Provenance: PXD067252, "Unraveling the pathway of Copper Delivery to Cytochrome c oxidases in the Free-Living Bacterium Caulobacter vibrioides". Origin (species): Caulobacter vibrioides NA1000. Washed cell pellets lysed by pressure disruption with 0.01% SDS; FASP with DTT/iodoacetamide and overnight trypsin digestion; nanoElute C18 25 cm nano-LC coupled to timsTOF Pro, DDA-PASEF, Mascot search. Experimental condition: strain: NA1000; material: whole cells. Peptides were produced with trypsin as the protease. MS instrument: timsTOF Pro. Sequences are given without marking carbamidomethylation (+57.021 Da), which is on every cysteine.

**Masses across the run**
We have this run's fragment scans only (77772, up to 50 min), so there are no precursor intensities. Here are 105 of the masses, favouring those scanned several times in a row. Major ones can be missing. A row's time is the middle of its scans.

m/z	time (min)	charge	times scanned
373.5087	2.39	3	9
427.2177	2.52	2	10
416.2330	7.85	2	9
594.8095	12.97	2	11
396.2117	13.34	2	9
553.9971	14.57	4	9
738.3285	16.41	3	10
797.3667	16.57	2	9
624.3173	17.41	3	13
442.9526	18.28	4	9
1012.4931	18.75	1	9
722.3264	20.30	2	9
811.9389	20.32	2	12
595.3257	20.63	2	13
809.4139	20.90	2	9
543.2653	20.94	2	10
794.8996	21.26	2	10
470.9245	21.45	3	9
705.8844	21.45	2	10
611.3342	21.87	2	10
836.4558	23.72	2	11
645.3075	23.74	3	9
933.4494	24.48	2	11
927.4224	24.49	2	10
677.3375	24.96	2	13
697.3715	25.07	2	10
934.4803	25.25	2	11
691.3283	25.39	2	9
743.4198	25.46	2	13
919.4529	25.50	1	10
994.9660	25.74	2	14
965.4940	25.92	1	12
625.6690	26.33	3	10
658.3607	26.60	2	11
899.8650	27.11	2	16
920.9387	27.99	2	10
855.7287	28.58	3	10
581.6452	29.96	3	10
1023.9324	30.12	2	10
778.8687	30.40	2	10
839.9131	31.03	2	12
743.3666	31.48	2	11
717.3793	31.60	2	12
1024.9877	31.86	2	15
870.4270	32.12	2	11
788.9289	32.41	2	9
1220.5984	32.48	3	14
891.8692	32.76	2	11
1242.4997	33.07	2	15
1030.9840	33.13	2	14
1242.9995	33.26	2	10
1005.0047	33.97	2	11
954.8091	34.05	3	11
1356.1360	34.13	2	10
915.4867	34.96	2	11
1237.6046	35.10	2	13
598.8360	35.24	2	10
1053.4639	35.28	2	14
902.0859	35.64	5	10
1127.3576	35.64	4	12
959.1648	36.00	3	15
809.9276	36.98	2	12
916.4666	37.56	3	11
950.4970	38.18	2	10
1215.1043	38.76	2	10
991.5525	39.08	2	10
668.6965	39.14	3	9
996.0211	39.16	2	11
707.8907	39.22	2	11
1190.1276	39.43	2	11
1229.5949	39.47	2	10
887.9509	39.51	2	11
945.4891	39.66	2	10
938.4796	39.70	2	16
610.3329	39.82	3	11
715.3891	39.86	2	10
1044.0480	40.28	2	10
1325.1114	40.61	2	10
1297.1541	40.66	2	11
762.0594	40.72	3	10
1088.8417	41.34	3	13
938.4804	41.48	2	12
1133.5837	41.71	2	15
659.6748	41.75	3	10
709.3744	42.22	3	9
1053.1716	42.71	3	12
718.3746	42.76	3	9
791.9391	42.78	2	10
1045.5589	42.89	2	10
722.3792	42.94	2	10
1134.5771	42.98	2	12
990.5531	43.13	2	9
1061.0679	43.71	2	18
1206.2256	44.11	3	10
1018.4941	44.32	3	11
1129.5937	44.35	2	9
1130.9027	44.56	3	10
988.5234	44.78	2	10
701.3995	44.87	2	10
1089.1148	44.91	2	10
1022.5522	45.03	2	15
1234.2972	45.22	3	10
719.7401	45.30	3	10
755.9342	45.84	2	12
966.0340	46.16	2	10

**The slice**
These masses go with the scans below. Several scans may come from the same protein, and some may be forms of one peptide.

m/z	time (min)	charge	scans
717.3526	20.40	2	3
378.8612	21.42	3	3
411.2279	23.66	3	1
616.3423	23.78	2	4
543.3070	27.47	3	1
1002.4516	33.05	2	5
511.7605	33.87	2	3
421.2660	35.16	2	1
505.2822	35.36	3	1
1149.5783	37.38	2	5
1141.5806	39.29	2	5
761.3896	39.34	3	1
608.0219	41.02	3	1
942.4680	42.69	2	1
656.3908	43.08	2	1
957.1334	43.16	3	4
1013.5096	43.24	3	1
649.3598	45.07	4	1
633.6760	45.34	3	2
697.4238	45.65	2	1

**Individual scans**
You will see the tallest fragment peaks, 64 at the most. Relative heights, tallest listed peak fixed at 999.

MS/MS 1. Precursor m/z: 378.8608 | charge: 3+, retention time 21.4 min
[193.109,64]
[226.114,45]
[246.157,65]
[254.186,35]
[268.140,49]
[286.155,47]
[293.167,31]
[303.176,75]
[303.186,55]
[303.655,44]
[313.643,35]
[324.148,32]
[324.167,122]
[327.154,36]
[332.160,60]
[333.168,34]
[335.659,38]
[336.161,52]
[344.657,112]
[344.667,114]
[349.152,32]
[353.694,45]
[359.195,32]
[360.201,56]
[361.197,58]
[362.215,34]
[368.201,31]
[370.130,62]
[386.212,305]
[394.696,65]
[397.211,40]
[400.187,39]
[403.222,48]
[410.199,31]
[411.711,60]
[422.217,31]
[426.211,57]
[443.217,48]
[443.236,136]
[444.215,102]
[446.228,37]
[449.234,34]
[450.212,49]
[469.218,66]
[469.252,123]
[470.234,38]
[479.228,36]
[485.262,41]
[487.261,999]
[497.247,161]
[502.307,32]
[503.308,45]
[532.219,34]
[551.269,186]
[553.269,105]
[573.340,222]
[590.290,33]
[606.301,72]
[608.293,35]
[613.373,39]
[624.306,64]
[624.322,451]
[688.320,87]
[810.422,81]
Peak identities: y2+ +AR 246.157, y3+ +G 303.176, y4+ +M[+15.9949] 450.212, y5+ +T 551.269, y6+ +H 688.320, y6++ 344.667, y3-NH3+ 286.155, y5-CH4SO+ 487.261, y6-CH4SO+ 624.322, y6-H2O++ 335.659, y8-CH4SO+ 810.422
Suggested sequence: FLSVHTM[+15.9949]GAR
Match confidence: 90%
Source protein: NADH-ubiquinone oxidoreductase subunit (CCNA_03718, A0A0H3CCA7)

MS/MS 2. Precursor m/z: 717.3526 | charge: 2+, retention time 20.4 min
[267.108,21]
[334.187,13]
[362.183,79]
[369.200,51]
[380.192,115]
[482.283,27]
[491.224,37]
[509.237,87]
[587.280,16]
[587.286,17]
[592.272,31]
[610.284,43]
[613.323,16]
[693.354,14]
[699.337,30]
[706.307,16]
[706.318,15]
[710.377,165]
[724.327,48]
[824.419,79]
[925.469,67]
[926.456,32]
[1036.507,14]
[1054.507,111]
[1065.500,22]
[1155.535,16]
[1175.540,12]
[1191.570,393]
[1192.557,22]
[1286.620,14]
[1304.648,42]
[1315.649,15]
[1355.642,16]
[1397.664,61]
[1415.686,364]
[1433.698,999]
Peak identities: y3+ +GHR 369.200, y4+ +L 482.283, y5+ +M 613.323, y6+ +P 710.377, y7+ +N 824.419, y8+ +T 925.469, y9+ +E 1054.507, y10+ +H 1191.570, y11+ +L 1304.648, b3+ +ELH 380.192, b4+ +E 509.237, b5+ +T 610.284, b6+ +N 724.327, b9+ +PML 1065.500, y6-NH3+ 693.354, y9-H2O+ 1036.507, y10-H2O++ 587.280, b3-H2O+ 362.183, b4-H2O+ 491.224, b5-H2O+ 592.272, b6-H2O+ 706.318, precursor+ 1433.698, internal-HE 267.108
Suggested sequence: ELHETNPMLGHR
Match confidence: 99%
Source protein: Pyruvate, phosphate dikinase (CCNA_01538, A0A0H3C7L8)

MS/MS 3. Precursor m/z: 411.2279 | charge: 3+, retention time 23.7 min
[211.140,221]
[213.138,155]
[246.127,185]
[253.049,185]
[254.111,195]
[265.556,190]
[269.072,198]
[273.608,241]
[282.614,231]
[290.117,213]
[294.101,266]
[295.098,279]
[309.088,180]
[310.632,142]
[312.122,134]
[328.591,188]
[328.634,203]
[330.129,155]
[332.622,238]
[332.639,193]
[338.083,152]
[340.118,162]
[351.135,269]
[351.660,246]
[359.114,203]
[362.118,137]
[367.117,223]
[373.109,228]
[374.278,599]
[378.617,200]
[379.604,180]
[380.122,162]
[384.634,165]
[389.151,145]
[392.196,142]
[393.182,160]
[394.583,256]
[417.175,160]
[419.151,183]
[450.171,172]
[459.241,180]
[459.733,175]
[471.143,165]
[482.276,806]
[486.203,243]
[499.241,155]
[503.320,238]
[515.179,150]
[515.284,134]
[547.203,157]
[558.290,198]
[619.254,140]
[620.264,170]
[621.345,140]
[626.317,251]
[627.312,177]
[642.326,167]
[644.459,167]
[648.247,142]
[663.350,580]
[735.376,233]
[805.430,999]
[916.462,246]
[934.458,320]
Peak identities: y3+ +VKK 374.278, y4+ +E 503.320, y5+ +C 663.350, y7+ +AA 805.430, y8+ +E 934.458, y8-H2O+ 916.462, y9-H2O++ 515.284, internal-CEV 389.151
Suggested sequence: AILEAACEVKK
Match confidence: 99%
Source protein: Pyruvate, phosphate dikinase (CCNA_01538, A0A0H3C7L8)

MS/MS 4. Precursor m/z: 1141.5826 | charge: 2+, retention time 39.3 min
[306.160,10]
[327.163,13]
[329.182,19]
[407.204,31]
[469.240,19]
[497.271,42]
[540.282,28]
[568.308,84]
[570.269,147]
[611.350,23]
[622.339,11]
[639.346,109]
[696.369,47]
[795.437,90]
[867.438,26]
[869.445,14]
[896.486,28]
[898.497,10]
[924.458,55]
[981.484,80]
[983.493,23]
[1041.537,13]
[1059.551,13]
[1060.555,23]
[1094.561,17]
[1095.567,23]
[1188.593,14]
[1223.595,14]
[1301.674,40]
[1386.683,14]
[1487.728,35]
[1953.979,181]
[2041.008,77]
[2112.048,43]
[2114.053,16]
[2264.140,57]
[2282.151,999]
Peak identities: y2+ +MR 306.160, y3+ +T 407.204, y4+ +Y 570.269, y7+ +PTV 867.438, y8+ +G 924.458, y9+ +G 981.484, y10+ +L 1094.561, y11+ +E 1223.595, y12+ +Y 1386.683, y13+ +T 1487.728, y19+ 1953.979, y20+ +S 2041.008, y21+ +A 2112.048, b4+ 329.182, b6+ +PA 497.271, b7+ +A 568.308, b8+ +A 639.346, b9+ +G 696.369, b10+ +V 795.437, b11+ +T 896.486, b12+ +Y 1059.551, b13+ +E 1188.593, b14+ +L 1301.674, b12-H2O+ 1041.537, a8+ 611.350, precursor+ 2282.151, y10+ 13C 1095.567
Suggested sequence: AVASPAAAGVTYELGGPTVYTMR
Match confidence: 99%
Source protein: NADH-ubiquinone oxidoreductase subunit (CCNA_03718, A0A0H3CCA7)

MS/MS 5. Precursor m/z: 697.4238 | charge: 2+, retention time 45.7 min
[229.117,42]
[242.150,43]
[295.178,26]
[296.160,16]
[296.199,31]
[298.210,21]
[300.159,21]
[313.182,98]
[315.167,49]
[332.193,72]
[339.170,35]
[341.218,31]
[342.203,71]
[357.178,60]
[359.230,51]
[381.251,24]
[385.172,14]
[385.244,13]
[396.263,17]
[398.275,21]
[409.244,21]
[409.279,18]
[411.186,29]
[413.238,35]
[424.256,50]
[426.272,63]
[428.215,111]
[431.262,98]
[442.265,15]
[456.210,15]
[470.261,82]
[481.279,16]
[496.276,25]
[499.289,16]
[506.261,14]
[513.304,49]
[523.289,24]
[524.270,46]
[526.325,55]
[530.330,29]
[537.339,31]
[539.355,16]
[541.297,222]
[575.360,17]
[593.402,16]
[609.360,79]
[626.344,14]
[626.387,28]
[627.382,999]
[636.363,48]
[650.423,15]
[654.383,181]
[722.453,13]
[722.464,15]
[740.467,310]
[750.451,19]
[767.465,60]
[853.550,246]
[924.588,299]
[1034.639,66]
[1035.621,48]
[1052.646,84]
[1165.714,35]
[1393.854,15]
Peak identities: y3+ +QGK 332.193, y4+ +V 431.262, y5+ +V 530.330, y6+ +P 627.382, y7+ +I 740.467, y8+ +L 853.550, y9+ +A 924.588, y10+ +Q 1052.646, b2+ +LD 229.117, b3+ +L 342.203, b4+ +Q 470.261, b5+ +A 541.297, b6+ +L 654.383, b7+ +I 767.465, y3-NH3+ 315.167, y5-NH3+ 513.304, y10-NH3+ 1035.621, b5-H2O+ 523.289, b5-NH3+ 524.270, a4+ 442.265, a6+ 626.387, internal-LQ 242.150, internal-PVV 296.199, internal-ALI 298.210, internal-DLQ 357.178, internal-IPVV 409.279, internal-PVVQ 424.256, internal-LQAL 426.272, internal-DLQA 428.215, internal-PVVQG 481.279
Suggested sequence: LDLQALIPVVQGK
Match confidence: 99%
Source protein: Imidazolonepropionase related amidohydrolase (CCNA_02051, A0A0H3C8U8)

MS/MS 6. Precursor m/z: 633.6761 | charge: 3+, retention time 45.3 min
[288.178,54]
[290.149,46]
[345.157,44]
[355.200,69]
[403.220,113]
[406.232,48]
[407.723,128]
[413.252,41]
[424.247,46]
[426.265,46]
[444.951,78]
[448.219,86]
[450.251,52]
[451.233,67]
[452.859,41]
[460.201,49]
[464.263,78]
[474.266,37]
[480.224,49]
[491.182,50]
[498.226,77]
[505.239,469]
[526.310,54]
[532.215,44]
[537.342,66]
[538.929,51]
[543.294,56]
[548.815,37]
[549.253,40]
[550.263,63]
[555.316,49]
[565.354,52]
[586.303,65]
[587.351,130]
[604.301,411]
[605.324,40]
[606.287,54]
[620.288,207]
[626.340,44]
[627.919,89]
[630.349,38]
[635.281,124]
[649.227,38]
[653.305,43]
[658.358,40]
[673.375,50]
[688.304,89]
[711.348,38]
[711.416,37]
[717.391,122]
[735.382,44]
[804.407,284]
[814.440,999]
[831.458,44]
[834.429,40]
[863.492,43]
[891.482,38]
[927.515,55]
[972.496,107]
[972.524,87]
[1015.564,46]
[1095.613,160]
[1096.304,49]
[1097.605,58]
Peak identities: y4+ 448.219, y5+ +G 505.239, y6+ +V 604.301, y7+ +L 717.391, y8+ +P 814.440, y8++ 407.723, y9+ +L 927.515, y9++ 464.263, y11+ +PA 1095.613, y15++ 711.416, b5+ 549.253, b6+ +A 620.288, b8+ +LA 804.407, b10+ +PA 972.496, y6-H2O+ 586.303, b4-H2O+ 460.201, b5-NH3+ 532.215
Suggested sequence: FAQMAALAPALPLVGGDTR
Match confidence: 99%
Source protein: NADH-ubiquinone oxidoreductase subunit (CCNA_03718, A0A0H3CCA7)

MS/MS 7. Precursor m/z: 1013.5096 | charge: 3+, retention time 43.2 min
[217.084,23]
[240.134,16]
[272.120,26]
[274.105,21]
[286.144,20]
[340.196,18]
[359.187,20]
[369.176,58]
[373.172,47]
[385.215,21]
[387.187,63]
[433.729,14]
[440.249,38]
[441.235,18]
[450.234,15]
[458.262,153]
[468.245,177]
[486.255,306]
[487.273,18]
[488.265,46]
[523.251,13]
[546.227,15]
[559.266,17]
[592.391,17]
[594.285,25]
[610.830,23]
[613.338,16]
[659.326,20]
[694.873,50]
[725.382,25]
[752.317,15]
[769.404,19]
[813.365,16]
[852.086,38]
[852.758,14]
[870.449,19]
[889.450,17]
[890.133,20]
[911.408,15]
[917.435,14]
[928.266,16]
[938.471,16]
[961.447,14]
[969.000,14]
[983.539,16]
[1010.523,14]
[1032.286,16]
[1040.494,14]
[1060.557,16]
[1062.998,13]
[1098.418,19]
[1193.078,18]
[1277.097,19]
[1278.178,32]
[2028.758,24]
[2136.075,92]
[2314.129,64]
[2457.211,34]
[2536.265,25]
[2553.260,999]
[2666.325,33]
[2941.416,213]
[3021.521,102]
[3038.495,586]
Peak identities: y5+ 592.391, y9+ 1010.523, y11++ +PI 610.830, y13++ +PA 694.873, y22+ 2314.129, y23++ +A 1193.078, y25+ +PA 2553.260, y26+ +L 2666.325, b3+ +VGD 272.120, b4+ +T 373.172, b5+ +L 486.255, b8+ +PAA 725.382, b5-H2O+ 468.245, a5+ 458.262, precursor+ 3038.495, internal-DT 217.084, internal-PAA 240.134, internal-GDT 274.105, internal-GDTL 387.187
Suggested sequence: VGDTLPAATFMTSTAEGPAPISTDDIFKGK
Match confidence: 90%
Source protein: Glutathione-dependent peroxiredoxin (CCNA_03505, A0A0H3CD91)

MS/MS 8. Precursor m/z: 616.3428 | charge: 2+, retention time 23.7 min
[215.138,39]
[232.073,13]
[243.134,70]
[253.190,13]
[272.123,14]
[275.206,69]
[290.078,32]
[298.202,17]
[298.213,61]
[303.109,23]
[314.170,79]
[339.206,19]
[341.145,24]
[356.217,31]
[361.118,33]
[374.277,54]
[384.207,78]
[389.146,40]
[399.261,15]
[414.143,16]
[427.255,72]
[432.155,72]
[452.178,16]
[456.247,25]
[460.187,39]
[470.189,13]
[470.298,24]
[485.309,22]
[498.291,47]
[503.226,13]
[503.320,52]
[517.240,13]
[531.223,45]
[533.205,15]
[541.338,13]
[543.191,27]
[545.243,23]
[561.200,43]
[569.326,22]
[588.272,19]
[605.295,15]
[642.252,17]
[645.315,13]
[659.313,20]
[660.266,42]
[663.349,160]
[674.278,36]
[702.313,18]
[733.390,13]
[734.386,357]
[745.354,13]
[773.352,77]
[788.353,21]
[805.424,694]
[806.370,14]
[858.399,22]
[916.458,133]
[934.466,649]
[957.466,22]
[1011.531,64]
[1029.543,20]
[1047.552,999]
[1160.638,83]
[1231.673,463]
Same neutral mass as scan 3, at another charge and at about the same time. Shared peaks include scan 3's y3+, y4+, y5+, y7+ and y8+.
Peak identities: y2+ +KK 275.206, y3+ +V 374.277, y4+ +E 503.320, y5+ +C 663.349, y6+ +A 734.386, y7+ +A 805.424, y8+ +E 934.466, y9+ +L 1047.552, y10+ +I 1160.638, b3+ +AIL 298.213, b4+ +E 427.255, b5+ +A 498.291, b6+ +A 569.326, b8+ +CE 858.399, b9+ +V 957.466, y4-H2O+ 485.309, y8-H2O+ 916.458, y9-H2O+ 1029.543, a4+ 399.261, a5+ 470.298, a6+ 541.338, precursor+ 1231.673, internal-LE-CO 215.138, internal-AC 232.073, internal-LE 243.134, internal-EAA 272.123, internal-CE 290.078, internal-AAC 303.109, internal-LEA 314.170, internal-ILE 356.217, internal-ACE 361.118, internal-CEV 389.146, internal-EAAC 432.155, internal-ACEV 460.187, internal-CEVK 517.240
Suggested sequence: AILEAACEVKK
Match confidence: 99%
Source protein: Pyruvate, phosphate dikinase (CCNA_01538, A0A0H3C7L8)

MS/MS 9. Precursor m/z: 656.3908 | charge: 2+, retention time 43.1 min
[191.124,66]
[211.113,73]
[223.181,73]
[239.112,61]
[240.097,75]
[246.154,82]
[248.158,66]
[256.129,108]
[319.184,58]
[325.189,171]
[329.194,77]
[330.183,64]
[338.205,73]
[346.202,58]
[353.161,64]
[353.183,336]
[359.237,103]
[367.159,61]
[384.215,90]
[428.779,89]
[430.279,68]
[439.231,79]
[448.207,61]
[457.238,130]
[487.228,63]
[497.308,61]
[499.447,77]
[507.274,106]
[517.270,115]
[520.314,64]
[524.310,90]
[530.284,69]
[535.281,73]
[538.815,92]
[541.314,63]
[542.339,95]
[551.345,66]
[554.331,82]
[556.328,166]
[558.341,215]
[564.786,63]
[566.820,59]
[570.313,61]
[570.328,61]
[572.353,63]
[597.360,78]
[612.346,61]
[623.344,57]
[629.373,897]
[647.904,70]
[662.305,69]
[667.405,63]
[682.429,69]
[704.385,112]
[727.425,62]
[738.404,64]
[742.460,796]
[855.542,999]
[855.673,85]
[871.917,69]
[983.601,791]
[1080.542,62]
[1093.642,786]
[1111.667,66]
Peak identities: y2+ +AR 246.154, y3+ +L 359.237, y4+ +A 430.279, y5+ +Q 558.341, y6+ +A 629.373, y7+ +L 742.460, y8+ +L 855.542, y9+ +Q 983.601, y10+ +Q 1111.667, y10++ 556.328, b4+ 457.238, b5+ +L 570.328, y5-NH3+ 541.314, y6-NH3+ 612.346, y11-NH3++ 597.360, b4-H2O+ 439.231
Suggested sequence: TVQQLLAQALAR
Match confidence: 99%
Source protein: RpoE-family sigma factor (CCNA_00596, A0A0H3C440)

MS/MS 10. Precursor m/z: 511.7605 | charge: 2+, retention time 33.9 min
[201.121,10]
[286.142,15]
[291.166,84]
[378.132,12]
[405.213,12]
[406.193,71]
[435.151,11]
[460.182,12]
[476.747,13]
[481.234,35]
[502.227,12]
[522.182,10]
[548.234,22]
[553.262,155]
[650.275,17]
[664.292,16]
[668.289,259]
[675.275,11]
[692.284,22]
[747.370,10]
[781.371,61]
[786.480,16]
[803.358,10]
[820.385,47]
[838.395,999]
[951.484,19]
Peak identities: y3+ +GSK 291.166, y4+ +D 406.193, y5+ +F 553.262, y6+ +D 668.289, y7+ +L 781.371, y8+ +G 838.395, y9+ +I 951.484, y6-H2O+ 650.275, y8-H2O+ 820.385, internal-GLD 286.142, internal-DFD 378.132, internal-DFDG 435.151
Suggested sequence: AIGLDFDGSK
Match confidence: 99%
Source protein: Glutathione-dependent peroxiredoxin (CCNA_03505, A0A0H3CD91)

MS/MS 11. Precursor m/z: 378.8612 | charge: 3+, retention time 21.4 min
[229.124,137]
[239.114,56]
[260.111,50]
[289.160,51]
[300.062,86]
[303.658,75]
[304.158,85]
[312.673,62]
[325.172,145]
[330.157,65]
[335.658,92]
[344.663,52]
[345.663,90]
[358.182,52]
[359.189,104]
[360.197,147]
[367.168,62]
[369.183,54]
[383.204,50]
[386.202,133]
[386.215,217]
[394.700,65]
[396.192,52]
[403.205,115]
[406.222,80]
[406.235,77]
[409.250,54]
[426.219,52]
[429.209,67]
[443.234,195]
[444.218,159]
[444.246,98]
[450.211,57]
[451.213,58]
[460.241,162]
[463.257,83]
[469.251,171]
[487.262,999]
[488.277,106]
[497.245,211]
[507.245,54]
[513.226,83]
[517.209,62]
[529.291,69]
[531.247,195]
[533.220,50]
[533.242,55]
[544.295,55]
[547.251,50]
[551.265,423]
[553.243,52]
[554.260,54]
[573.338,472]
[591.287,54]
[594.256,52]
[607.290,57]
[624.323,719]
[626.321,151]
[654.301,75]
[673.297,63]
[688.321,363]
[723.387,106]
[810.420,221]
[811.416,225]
The same precursor as scan 1 and at about the same time. Shared peaks include that scan's y4+, y5+, y6+ and y6++.
Peak identities: y4+ 450.211, y5+ +T 551.265, y6+ +H 688.321, y6++ 344.663, y4-CH4SO+ 386.215, y5-CH4SO+ 487.262, y5-H2O+ 533.242, y6-CH4SO+ 624.323, y6-H2O++ 335.658, y7-CH4SO+ 723.387, y8-CH4SO+ 810.420
Suggested sequence: FLSVHTM[+15.9949]GAR
Match confidence: 90%
Source protein: NADH-ubiquinone oxidoreductase subunit (CCNA_03718, A0A0H3CCA7)

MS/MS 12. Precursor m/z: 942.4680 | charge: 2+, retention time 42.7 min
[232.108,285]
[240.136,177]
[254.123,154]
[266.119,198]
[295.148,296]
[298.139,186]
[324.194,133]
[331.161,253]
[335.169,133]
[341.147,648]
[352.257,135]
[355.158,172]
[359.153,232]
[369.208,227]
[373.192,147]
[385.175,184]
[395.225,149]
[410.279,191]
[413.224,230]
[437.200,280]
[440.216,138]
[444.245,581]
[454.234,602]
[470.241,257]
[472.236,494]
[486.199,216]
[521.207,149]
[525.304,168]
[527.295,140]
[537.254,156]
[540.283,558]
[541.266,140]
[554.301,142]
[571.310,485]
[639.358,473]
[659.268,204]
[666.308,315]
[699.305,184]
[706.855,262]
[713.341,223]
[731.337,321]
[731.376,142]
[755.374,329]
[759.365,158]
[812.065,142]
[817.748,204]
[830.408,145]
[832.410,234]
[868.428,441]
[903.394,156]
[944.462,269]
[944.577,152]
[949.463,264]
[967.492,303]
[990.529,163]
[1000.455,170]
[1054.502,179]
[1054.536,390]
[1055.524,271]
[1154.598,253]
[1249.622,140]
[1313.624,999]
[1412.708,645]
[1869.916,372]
Peak identities: y4+ 540.283, y5+ +V 639.358, y7+ +ND 868.428, y8+ +V 967.492, y9+ +S 1054.536, y11+ +CV 1313.624, y12+ +V 1412.708, y12++ 706.855, b4+ 359.153, b5+ +I 472.236, b6+ +V 571.310, b7+ +C 731.337, b8+ +V 830.408, y8-H2O+ 949.463, y9-CH4SO+ 990.529, y11-CH4SO+ 1249.622, b4-H2O+ 341.147, b5-H2O+ 454.234, b7-H2O+ 713.341, a4+ 331.161, a5+ 444.245, internal-IVC 373.192
Suggested sequence: GVDSIVCVSVNDVFVM[+15.9949]K
Match confidence: 99%
Source protein: Glutathione-dependent peroxiredoxin (CCNA_03505, A0A0H3CD91)

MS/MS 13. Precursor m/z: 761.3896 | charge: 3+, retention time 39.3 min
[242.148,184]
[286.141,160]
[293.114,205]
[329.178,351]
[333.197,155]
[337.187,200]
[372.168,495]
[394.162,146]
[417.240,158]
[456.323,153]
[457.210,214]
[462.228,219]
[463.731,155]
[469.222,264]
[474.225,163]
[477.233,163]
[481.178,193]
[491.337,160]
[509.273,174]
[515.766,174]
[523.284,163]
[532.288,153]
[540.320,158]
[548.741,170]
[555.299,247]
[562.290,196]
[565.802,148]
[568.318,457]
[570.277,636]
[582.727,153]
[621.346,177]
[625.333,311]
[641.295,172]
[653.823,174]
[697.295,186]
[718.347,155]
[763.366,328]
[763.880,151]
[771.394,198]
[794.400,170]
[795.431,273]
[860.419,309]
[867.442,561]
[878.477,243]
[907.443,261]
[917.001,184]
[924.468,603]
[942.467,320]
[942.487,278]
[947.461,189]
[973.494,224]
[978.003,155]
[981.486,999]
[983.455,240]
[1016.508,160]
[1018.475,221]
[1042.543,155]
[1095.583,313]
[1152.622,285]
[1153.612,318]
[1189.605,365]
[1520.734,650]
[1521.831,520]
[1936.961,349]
The same neutral mass as scan 4, at another charge and at about the same time. Recurring here: that scan's b4+, b7+, b10+, y4+, y7+, y8+ and y9+.
Peak identities: y4+ 570.277, y7+ +PTV 867.442, y8+ +G 924.468, y9+ +G 981.486, b3+ +AVA 242.148, b4+ +S 329.178, b7+ +PAA 568.318, b10+ +AGV 795.431, y8-NH3+ 907.443, y19-NH3+ 1936.961, b8-H2O+ 621.346, b11-H2O+ 878.477, a7+ 540.320, internal-TYE 394.162, internal-PTVYT 562.290
Suggested sequence: AVASPAAAGVTYELGGPTVYTMR
Match confidence: 90%
Source protein: NADH-ubiquinone oxidoreductase subunit (CCNA_03718, A0A0H3CCA7)

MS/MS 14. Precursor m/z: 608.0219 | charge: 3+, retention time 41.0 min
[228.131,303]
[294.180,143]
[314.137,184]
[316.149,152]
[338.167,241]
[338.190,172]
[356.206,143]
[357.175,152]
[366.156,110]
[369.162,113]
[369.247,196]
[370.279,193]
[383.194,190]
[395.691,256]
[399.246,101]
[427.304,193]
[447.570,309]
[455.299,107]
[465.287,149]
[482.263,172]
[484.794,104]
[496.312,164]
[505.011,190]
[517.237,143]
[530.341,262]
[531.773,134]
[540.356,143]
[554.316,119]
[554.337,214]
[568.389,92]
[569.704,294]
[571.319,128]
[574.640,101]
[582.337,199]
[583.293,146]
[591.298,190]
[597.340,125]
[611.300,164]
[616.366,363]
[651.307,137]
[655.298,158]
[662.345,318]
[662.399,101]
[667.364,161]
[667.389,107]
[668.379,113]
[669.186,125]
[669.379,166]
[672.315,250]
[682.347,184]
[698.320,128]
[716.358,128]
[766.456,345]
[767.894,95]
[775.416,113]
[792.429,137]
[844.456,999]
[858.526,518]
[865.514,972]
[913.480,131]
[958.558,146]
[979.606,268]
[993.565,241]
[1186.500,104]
Peak identities: y6+ 616.366, y8+ +PM 844.456, b5+ 455.299, b7+ +PD 667.389, b8+ +V 766.456, b9+ +V 865.514, a5+ 427.304, internal-AVPD 383.194
Suggested sequence: KGVAVPDVVIPMSPLTAK
Match confidence: 90%
Source protein: Pyruvate kinase (CCNA_02130, A0A0H3C915)

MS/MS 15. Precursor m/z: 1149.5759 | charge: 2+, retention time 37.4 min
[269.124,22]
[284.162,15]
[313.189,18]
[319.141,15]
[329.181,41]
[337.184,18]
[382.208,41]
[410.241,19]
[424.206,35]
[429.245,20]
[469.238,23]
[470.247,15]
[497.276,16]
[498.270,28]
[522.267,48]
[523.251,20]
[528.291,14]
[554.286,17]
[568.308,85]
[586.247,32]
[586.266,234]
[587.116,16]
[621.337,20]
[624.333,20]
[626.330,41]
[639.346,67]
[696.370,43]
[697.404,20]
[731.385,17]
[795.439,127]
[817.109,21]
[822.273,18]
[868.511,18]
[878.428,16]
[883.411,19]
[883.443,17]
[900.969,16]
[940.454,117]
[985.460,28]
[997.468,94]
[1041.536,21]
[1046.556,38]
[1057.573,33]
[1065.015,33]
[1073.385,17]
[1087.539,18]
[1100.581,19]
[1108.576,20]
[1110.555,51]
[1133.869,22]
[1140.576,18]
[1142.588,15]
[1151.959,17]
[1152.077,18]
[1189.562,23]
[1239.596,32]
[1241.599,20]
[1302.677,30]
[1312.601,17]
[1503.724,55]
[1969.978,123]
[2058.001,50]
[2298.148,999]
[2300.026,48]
Relative to scan 4, this peptide measures about 15.99 Da heavier. Shared peaks include scan 4's b4+, b6+, b7+, b8+, b9+ and b10+. Moved by the same mass: scan 4's y4+ to 586.266, y7+ to 883.443, y8+ to 940.454, y9+ to 997.468, y10+ to 1110.555.
Peak identities: y4+ 586.266, y7+ +PTV 883.443, y8+ +G 940.454, y9+ +G 997.468, y10+ +L 1110.555, y11+ +E 1239.596, y13+ +TY 1503.724, y19+ 1969.978, b4+ 329.181, b6+ +PA 497.276, b7+ +A 568.308, b8+ +A 639.346, b9+ +G 696.370, b10+ +V 795.439, y4-CH4SO+ 522.267, y10-CH4SO+ 1046.556, b8-H2O+ 621.337, b12-H2O+ 1041.536, precursor-H2O++ 1140.576, precursor+ 2298.148
Suggested sequence: AVASPAAAGVTYELGGPTVYTM[+15.9949]R
Match confidence: 99%
Source protein: NADH-ubiquinone oxidoreductase subunit (CCNA_03718, A0A0H3CCA7)

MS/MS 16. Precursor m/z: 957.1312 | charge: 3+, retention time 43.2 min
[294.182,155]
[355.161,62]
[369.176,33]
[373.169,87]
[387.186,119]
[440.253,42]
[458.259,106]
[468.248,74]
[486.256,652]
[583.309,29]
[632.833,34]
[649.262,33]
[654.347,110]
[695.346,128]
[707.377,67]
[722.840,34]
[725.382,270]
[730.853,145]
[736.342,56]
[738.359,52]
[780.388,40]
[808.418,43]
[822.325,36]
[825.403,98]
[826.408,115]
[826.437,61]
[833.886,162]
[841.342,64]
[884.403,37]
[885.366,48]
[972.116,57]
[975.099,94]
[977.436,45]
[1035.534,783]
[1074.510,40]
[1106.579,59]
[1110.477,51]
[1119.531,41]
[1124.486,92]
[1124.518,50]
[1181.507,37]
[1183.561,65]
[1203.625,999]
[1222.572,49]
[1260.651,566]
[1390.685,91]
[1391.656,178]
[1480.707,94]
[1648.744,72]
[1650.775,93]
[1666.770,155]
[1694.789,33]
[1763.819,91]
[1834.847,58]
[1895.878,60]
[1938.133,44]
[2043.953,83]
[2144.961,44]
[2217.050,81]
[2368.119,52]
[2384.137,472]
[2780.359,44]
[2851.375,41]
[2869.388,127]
Against scan 7, this peptide measures about 169.14 Da lighter. The peaks in common include that scan's b4+, b5+ and b8+. Moved by the same mass: scan 7's y25+ to 2384.137 (y23+ here).
Peak identities: y2+ +FK 294.182, y6+ 738.359, y7+ +S 825.403, y9+ +PI 1035.534, y10+ +A 1106.579, y11+ +P 1203.625, y12+ +G 1260.651, y13++ +E 695.346, y19+ 2043.953, y23+ 2384.137, b4+ 373.169, b5+ +L 486.256, b6+ +P 583.309, b7+ +A 654.347, b8+ +A 725.382, b9+ +T 826.437, b15+ 1480.707, b17+ +EG 1666.770, b18+ +P 1763.819, b19+ +A 1834.847, y23-H2O++ 1183.561, b4-H2O+ 355.161, b5-H2O+ 468.248, b8-H2O+ 707.377, b9-H2O+ 808.418, b14-H2O+ 1391.656, b17-H2O+ 1648.744, a5+ 458.259, precursor+ 2869.388, internal-GDTL 387.186
Suggested sequence: VGDTLPAATFM[+15.9949]TSTAEGPAPISTDDIFK
Match confidence: 99%
Source protein: Glutathione-dependent peroxiredoxin (CCNA_03505, A0A0H3CD91)

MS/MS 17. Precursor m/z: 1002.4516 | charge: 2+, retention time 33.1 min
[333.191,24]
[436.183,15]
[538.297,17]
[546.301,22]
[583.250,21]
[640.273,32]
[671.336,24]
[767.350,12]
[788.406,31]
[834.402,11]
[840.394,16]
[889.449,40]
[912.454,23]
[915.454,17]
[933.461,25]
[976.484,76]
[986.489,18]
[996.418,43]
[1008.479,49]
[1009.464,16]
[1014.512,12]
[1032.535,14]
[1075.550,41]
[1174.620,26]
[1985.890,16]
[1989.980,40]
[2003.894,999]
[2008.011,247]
Peak identities: y3+ +CEK 436.183, y4+ +F 583.250, y5+ +G 640.273, y7+ +SI 840.394, y9+ +PA 1008.479, b7+ 767.350, b10+ +GGD 996.418, precursor+ 2003.894
Suggested sequence: LGICGEHGGDPASIGFCEK
Match confidence: 90%
Source protein: Pyruvate, phosphate dikinase (CCNA_01538, A0A0H3C7L8)

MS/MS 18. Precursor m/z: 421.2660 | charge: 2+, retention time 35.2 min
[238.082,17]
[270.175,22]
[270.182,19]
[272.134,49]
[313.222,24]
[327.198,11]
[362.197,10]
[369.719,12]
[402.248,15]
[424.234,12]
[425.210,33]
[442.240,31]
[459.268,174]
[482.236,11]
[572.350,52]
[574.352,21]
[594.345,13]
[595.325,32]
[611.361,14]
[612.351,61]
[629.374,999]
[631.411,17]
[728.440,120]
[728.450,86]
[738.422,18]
Peak identities: y3+ +NIR 402.248, y6+ +VGA 629.374, y7+ +V 728.440, y6-NH3+ 612.351
Suggested sequence: LVVGANIR
Match confidence: 70%
Runners-up: LVGVANIR (prob. 15%); LVVAGNIR (prob. 5%)
These differ by one swap of neighbours.
Source protein: Xre-family transcriptional regulator (CCNA_02788, A0A0H3CD42), if the peptide is right

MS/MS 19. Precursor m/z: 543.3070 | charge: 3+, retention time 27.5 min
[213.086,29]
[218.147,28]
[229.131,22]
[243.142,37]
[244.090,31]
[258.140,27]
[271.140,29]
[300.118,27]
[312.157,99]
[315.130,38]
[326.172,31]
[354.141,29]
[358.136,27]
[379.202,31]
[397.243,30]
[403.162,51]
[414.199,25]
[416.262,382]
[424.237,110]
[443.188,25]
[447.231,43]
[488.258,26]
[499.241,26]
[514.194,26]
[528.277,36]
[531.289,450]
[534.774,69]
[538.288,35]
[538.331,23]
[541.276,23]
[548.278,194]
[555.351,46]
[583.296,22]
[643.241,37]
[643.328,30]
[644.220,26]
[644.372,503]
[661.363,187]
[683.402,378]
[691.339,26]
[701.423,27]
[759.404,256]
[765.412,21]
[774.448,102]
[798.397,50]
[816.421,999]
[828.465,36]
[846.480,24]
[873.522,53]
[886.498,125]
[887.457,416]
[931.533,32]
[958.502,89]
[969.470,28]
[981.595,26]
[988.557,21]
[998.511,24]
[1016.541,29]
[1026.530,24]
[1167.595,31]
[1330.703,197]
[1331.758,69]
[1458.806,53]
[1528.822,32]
Peak identities: no ion series assigned
Suggested sequence: no confident match
Seems to contain ions of: AGAAGDLDGLAR/2 at m/z 543.78, with b4+ 271.140, y4+ 416.262, b6+ 443.188, y5+ 531.289, y6+ 644.372, y7+ 759.404, y8+ 816.421, y9+ 887.457, y10+ 958.502

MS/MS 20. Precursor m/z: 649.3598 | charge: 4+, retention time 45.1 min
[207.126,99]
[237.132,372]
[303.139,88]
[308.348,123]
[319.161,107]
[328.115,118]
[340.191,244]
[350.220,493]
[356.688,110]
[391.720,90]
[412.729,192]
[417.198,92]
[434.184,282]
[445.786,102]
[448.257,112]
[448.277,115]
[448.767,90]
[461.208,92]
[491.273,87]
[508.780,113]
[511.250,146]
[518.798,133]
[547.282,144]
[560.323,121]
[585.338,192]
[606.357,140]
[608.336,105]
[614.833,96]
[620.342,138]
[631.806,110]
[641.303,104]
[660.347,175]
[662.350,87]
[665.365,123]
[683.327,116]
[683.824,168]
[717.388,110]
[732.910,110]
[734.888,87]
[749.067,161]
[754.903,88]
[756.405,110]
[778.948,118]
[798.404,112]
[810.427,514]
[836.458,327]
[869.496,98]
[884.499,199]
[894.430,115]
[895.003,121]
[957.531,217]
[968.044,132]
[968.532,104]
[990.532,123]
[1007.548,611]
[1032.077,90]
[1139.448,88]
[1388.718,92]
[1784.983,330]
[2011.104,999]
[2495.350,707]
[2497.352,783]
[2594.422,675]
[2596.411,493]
Peak identities: y3+ +DGK 319.161, y4+ +D 434.184, y5+ +L 547.282, y6+ +L 660.347, y16++ 836.458, y17+ +I 1784.983, y18++ +E 957.531, y19+ +P 2011.104, y21+++ +PH 749.067, y23+ +HL 2495.350, b2+ +VH 237.132, b3+ +L 350.220, b7+ 810.427, b9++ +IL 518.798, b18++ 968.044, y7-NH3+ 756.405, y17-NH3++ 884.499, b10-H2O++ 560.323, precursor+ 2594.422
Suggested sequence: VHLPHPEILTAMRPGATLLLDDGK
Match confidence: 99%
Source protein: Pyruvate kinase (CCNA_02130, A0A0H3C915)

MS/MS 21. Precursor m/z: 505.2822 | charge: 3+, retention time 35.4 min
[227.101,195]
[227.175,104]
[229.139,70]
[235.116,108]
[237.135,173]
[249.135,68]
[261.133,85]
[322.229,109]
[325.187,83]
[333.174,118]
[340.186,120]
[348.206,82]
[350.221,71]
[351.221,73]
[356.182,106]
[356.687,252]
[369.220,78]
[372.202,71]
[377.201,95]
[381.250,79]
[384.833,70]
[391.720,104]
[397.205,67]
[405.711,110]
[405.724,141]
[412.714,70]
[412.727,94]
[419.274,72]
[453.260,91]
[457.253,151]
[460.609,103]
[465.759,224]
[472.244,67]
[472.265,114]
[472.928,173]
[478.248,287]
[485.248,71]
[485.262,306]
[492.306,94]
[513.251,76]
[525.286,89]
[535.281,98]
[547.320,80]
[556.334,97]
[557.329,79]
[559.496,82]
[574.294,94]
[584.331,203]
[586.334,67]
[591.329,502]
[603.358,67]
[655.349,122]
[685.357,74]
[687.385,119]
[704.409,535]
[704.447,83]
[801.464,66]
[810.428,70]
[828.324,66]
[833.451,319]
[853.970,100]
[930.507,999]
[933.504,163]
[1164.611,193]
Relative to scan 20, this peptide measures about 1080.59 Da lighter. The peaks in common include scan 20's b2+, b3+ and b7+. Shifted by that mass: that scan's y17+ to 704.409 (y6+ here), y19+ to 930.507 (y8+ here).
Peak identities: y3+ +AMR 377.201, y4+ +T 478.248, y5+ +L 591.329, y6+ +I 704.409, y7+ +E 833.451, y8+ +P 930.507, y8++ 465.759, y10+ +PH 1164.611, b2+ +VH 237.135, b3+ +L 350.221, b5+ +PH 584.331, b7+ +PE 810.428, b7++ 405.711, y5-NH3+ 574.294, y6-NH3+ 687.385, y8-NH3++ 457.253, y9-H2O++ 525.286, b8-H2O++ 453.260, a3+ 322.229, a5+ 556.334, internal-PE 227.101, internal-IL 227.175, internal-PEI 340.186, internal-HLP 348.206, internal-HLPH 485.262
Suggested sequence: VHLPHPEILTAMR
Match confidence: 99%
Source protein: Pyruvate kinase (CCNA_02130, A0A0H3C915)

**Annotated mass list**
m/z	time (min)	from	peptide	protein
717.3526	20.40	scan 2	ELHETNPMLGHR	Pyruvate, phosphate dikinase (A0A0H3C7L8)
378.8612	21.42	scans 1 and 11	FLSVHTM[+15.9949]GAR	NADH-ubiquinone oxidoreductase subunit (A0A0H3CCA7)
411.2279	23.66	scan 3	AILEAACEVKK	Pyruvate, phosphate dikinase (A0A0H3C7L8)
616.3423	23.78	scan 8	AILEAACEVKK	Pyruvate, phosphate dikinase (A0A0H3C7L8)
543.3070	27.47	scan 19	unassigned	-
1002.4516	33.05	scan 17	LGICGEHGGDPASIGFCEK	Pyruvate, phosphate dikinase (A0A0H3C7L8)
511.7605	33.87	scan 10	AIGLDFDGSK	Glutathione-dependent peroxiredoxin (A0A0H3CD91)
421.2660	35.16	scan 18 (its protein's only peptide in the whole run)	LVVGANIR (uncertain)	Xre-family transcriptional regulator (A0A0H3CD42), if the peptide is right (rests on one peptide)
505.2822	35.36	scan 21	VHLPHPEILTAMR	Pyruvate kinase (A0A0H3C915)
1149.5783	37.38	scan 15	AVASPAAAGVTYELGGPTVYTM[+15.9949]R	NADH-ubiquinone oxidoreductase subunit (A0A0H3CCA7)
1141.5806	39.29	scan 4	AVASPAAAGVTYELGGPTVYTMR	NADH-ubiquinone oxidoreductase subunit (A0A0H3CCA7)
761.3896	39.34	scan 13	AVASPAAAGVTYELGGPTVYTMR	NADH-ubiquinone oxidoreductase subunit (A0A0H3CCA7)
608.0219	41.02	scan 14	KGVAVPDVVIPMSPLTAK	Pyruvate kinase (A0A0H3C915)
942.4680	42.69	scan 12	GVDSIVCVSVNDVFVM[+15.9949]K	Glutathione-dependent peroxiredoxin (A0A0H3CD91)
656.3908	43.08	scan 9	TVQQLLAQALAR	RpoE-family sigma factor (A0A0H3C440)
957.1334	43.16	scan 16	VGDTLPAATFM[+15.9949]TSTAEGPAPISTDDIFK	Glutathione-dependent peroxiredoxin (A0A0H3CD91)
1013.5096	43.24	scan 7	VGDTLPAATFMTSTAEGPAPISTDDIFKGK	Glutathione-dependent peroxiredoxin (A0A0H3CD91)
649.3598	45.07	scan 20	VHLPHPEILTAMRPGATLLLDDGK	Pyruvate kinase (A0A0H3C915)
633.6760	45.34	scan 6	FAQMAALAPALPLVGGDTR	NADH-ubiquinone oxidoreductase subunit (A0A0H3CCA7)
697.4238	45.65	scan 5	LDLQALIPVVQGK	Imidazolonepropionase related amidohydrolase (A0A0H3C8U8)

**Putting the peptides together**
- Scans 1, 4, 6, 11, 13 and 15: 3 peptides of NADH-ubiquinone oxidoreductase subunit (CCNA_03718, A0A0H3CCA7). These scans cover residues 89-98, 165-183 and 199-221 of its 319 residues.
- Scans 2, 3, 8 and 17: 3 peptides of Pyruvate, phosphate dikinase (CCNA_01538, A0A0H3C7L8). These scans cover residues 674-685, 703-713 and 848-866 of its 896 residues.
- Scans 7, 10, 12 and 16: 4 peptides of Glutathione-dependent peroxiredoxin (CCNA_03505, A0A0H3CD91). These scans cover residues 5-34, 68-84 and 109-118 of its 160 residues.
- Scans 14, 20 and 21: 3 peptides of Pyruvate kinase (CCNA_02130, A0A0H3C915). These scans cover residues 107-130 and 157-174 of its 476 residues.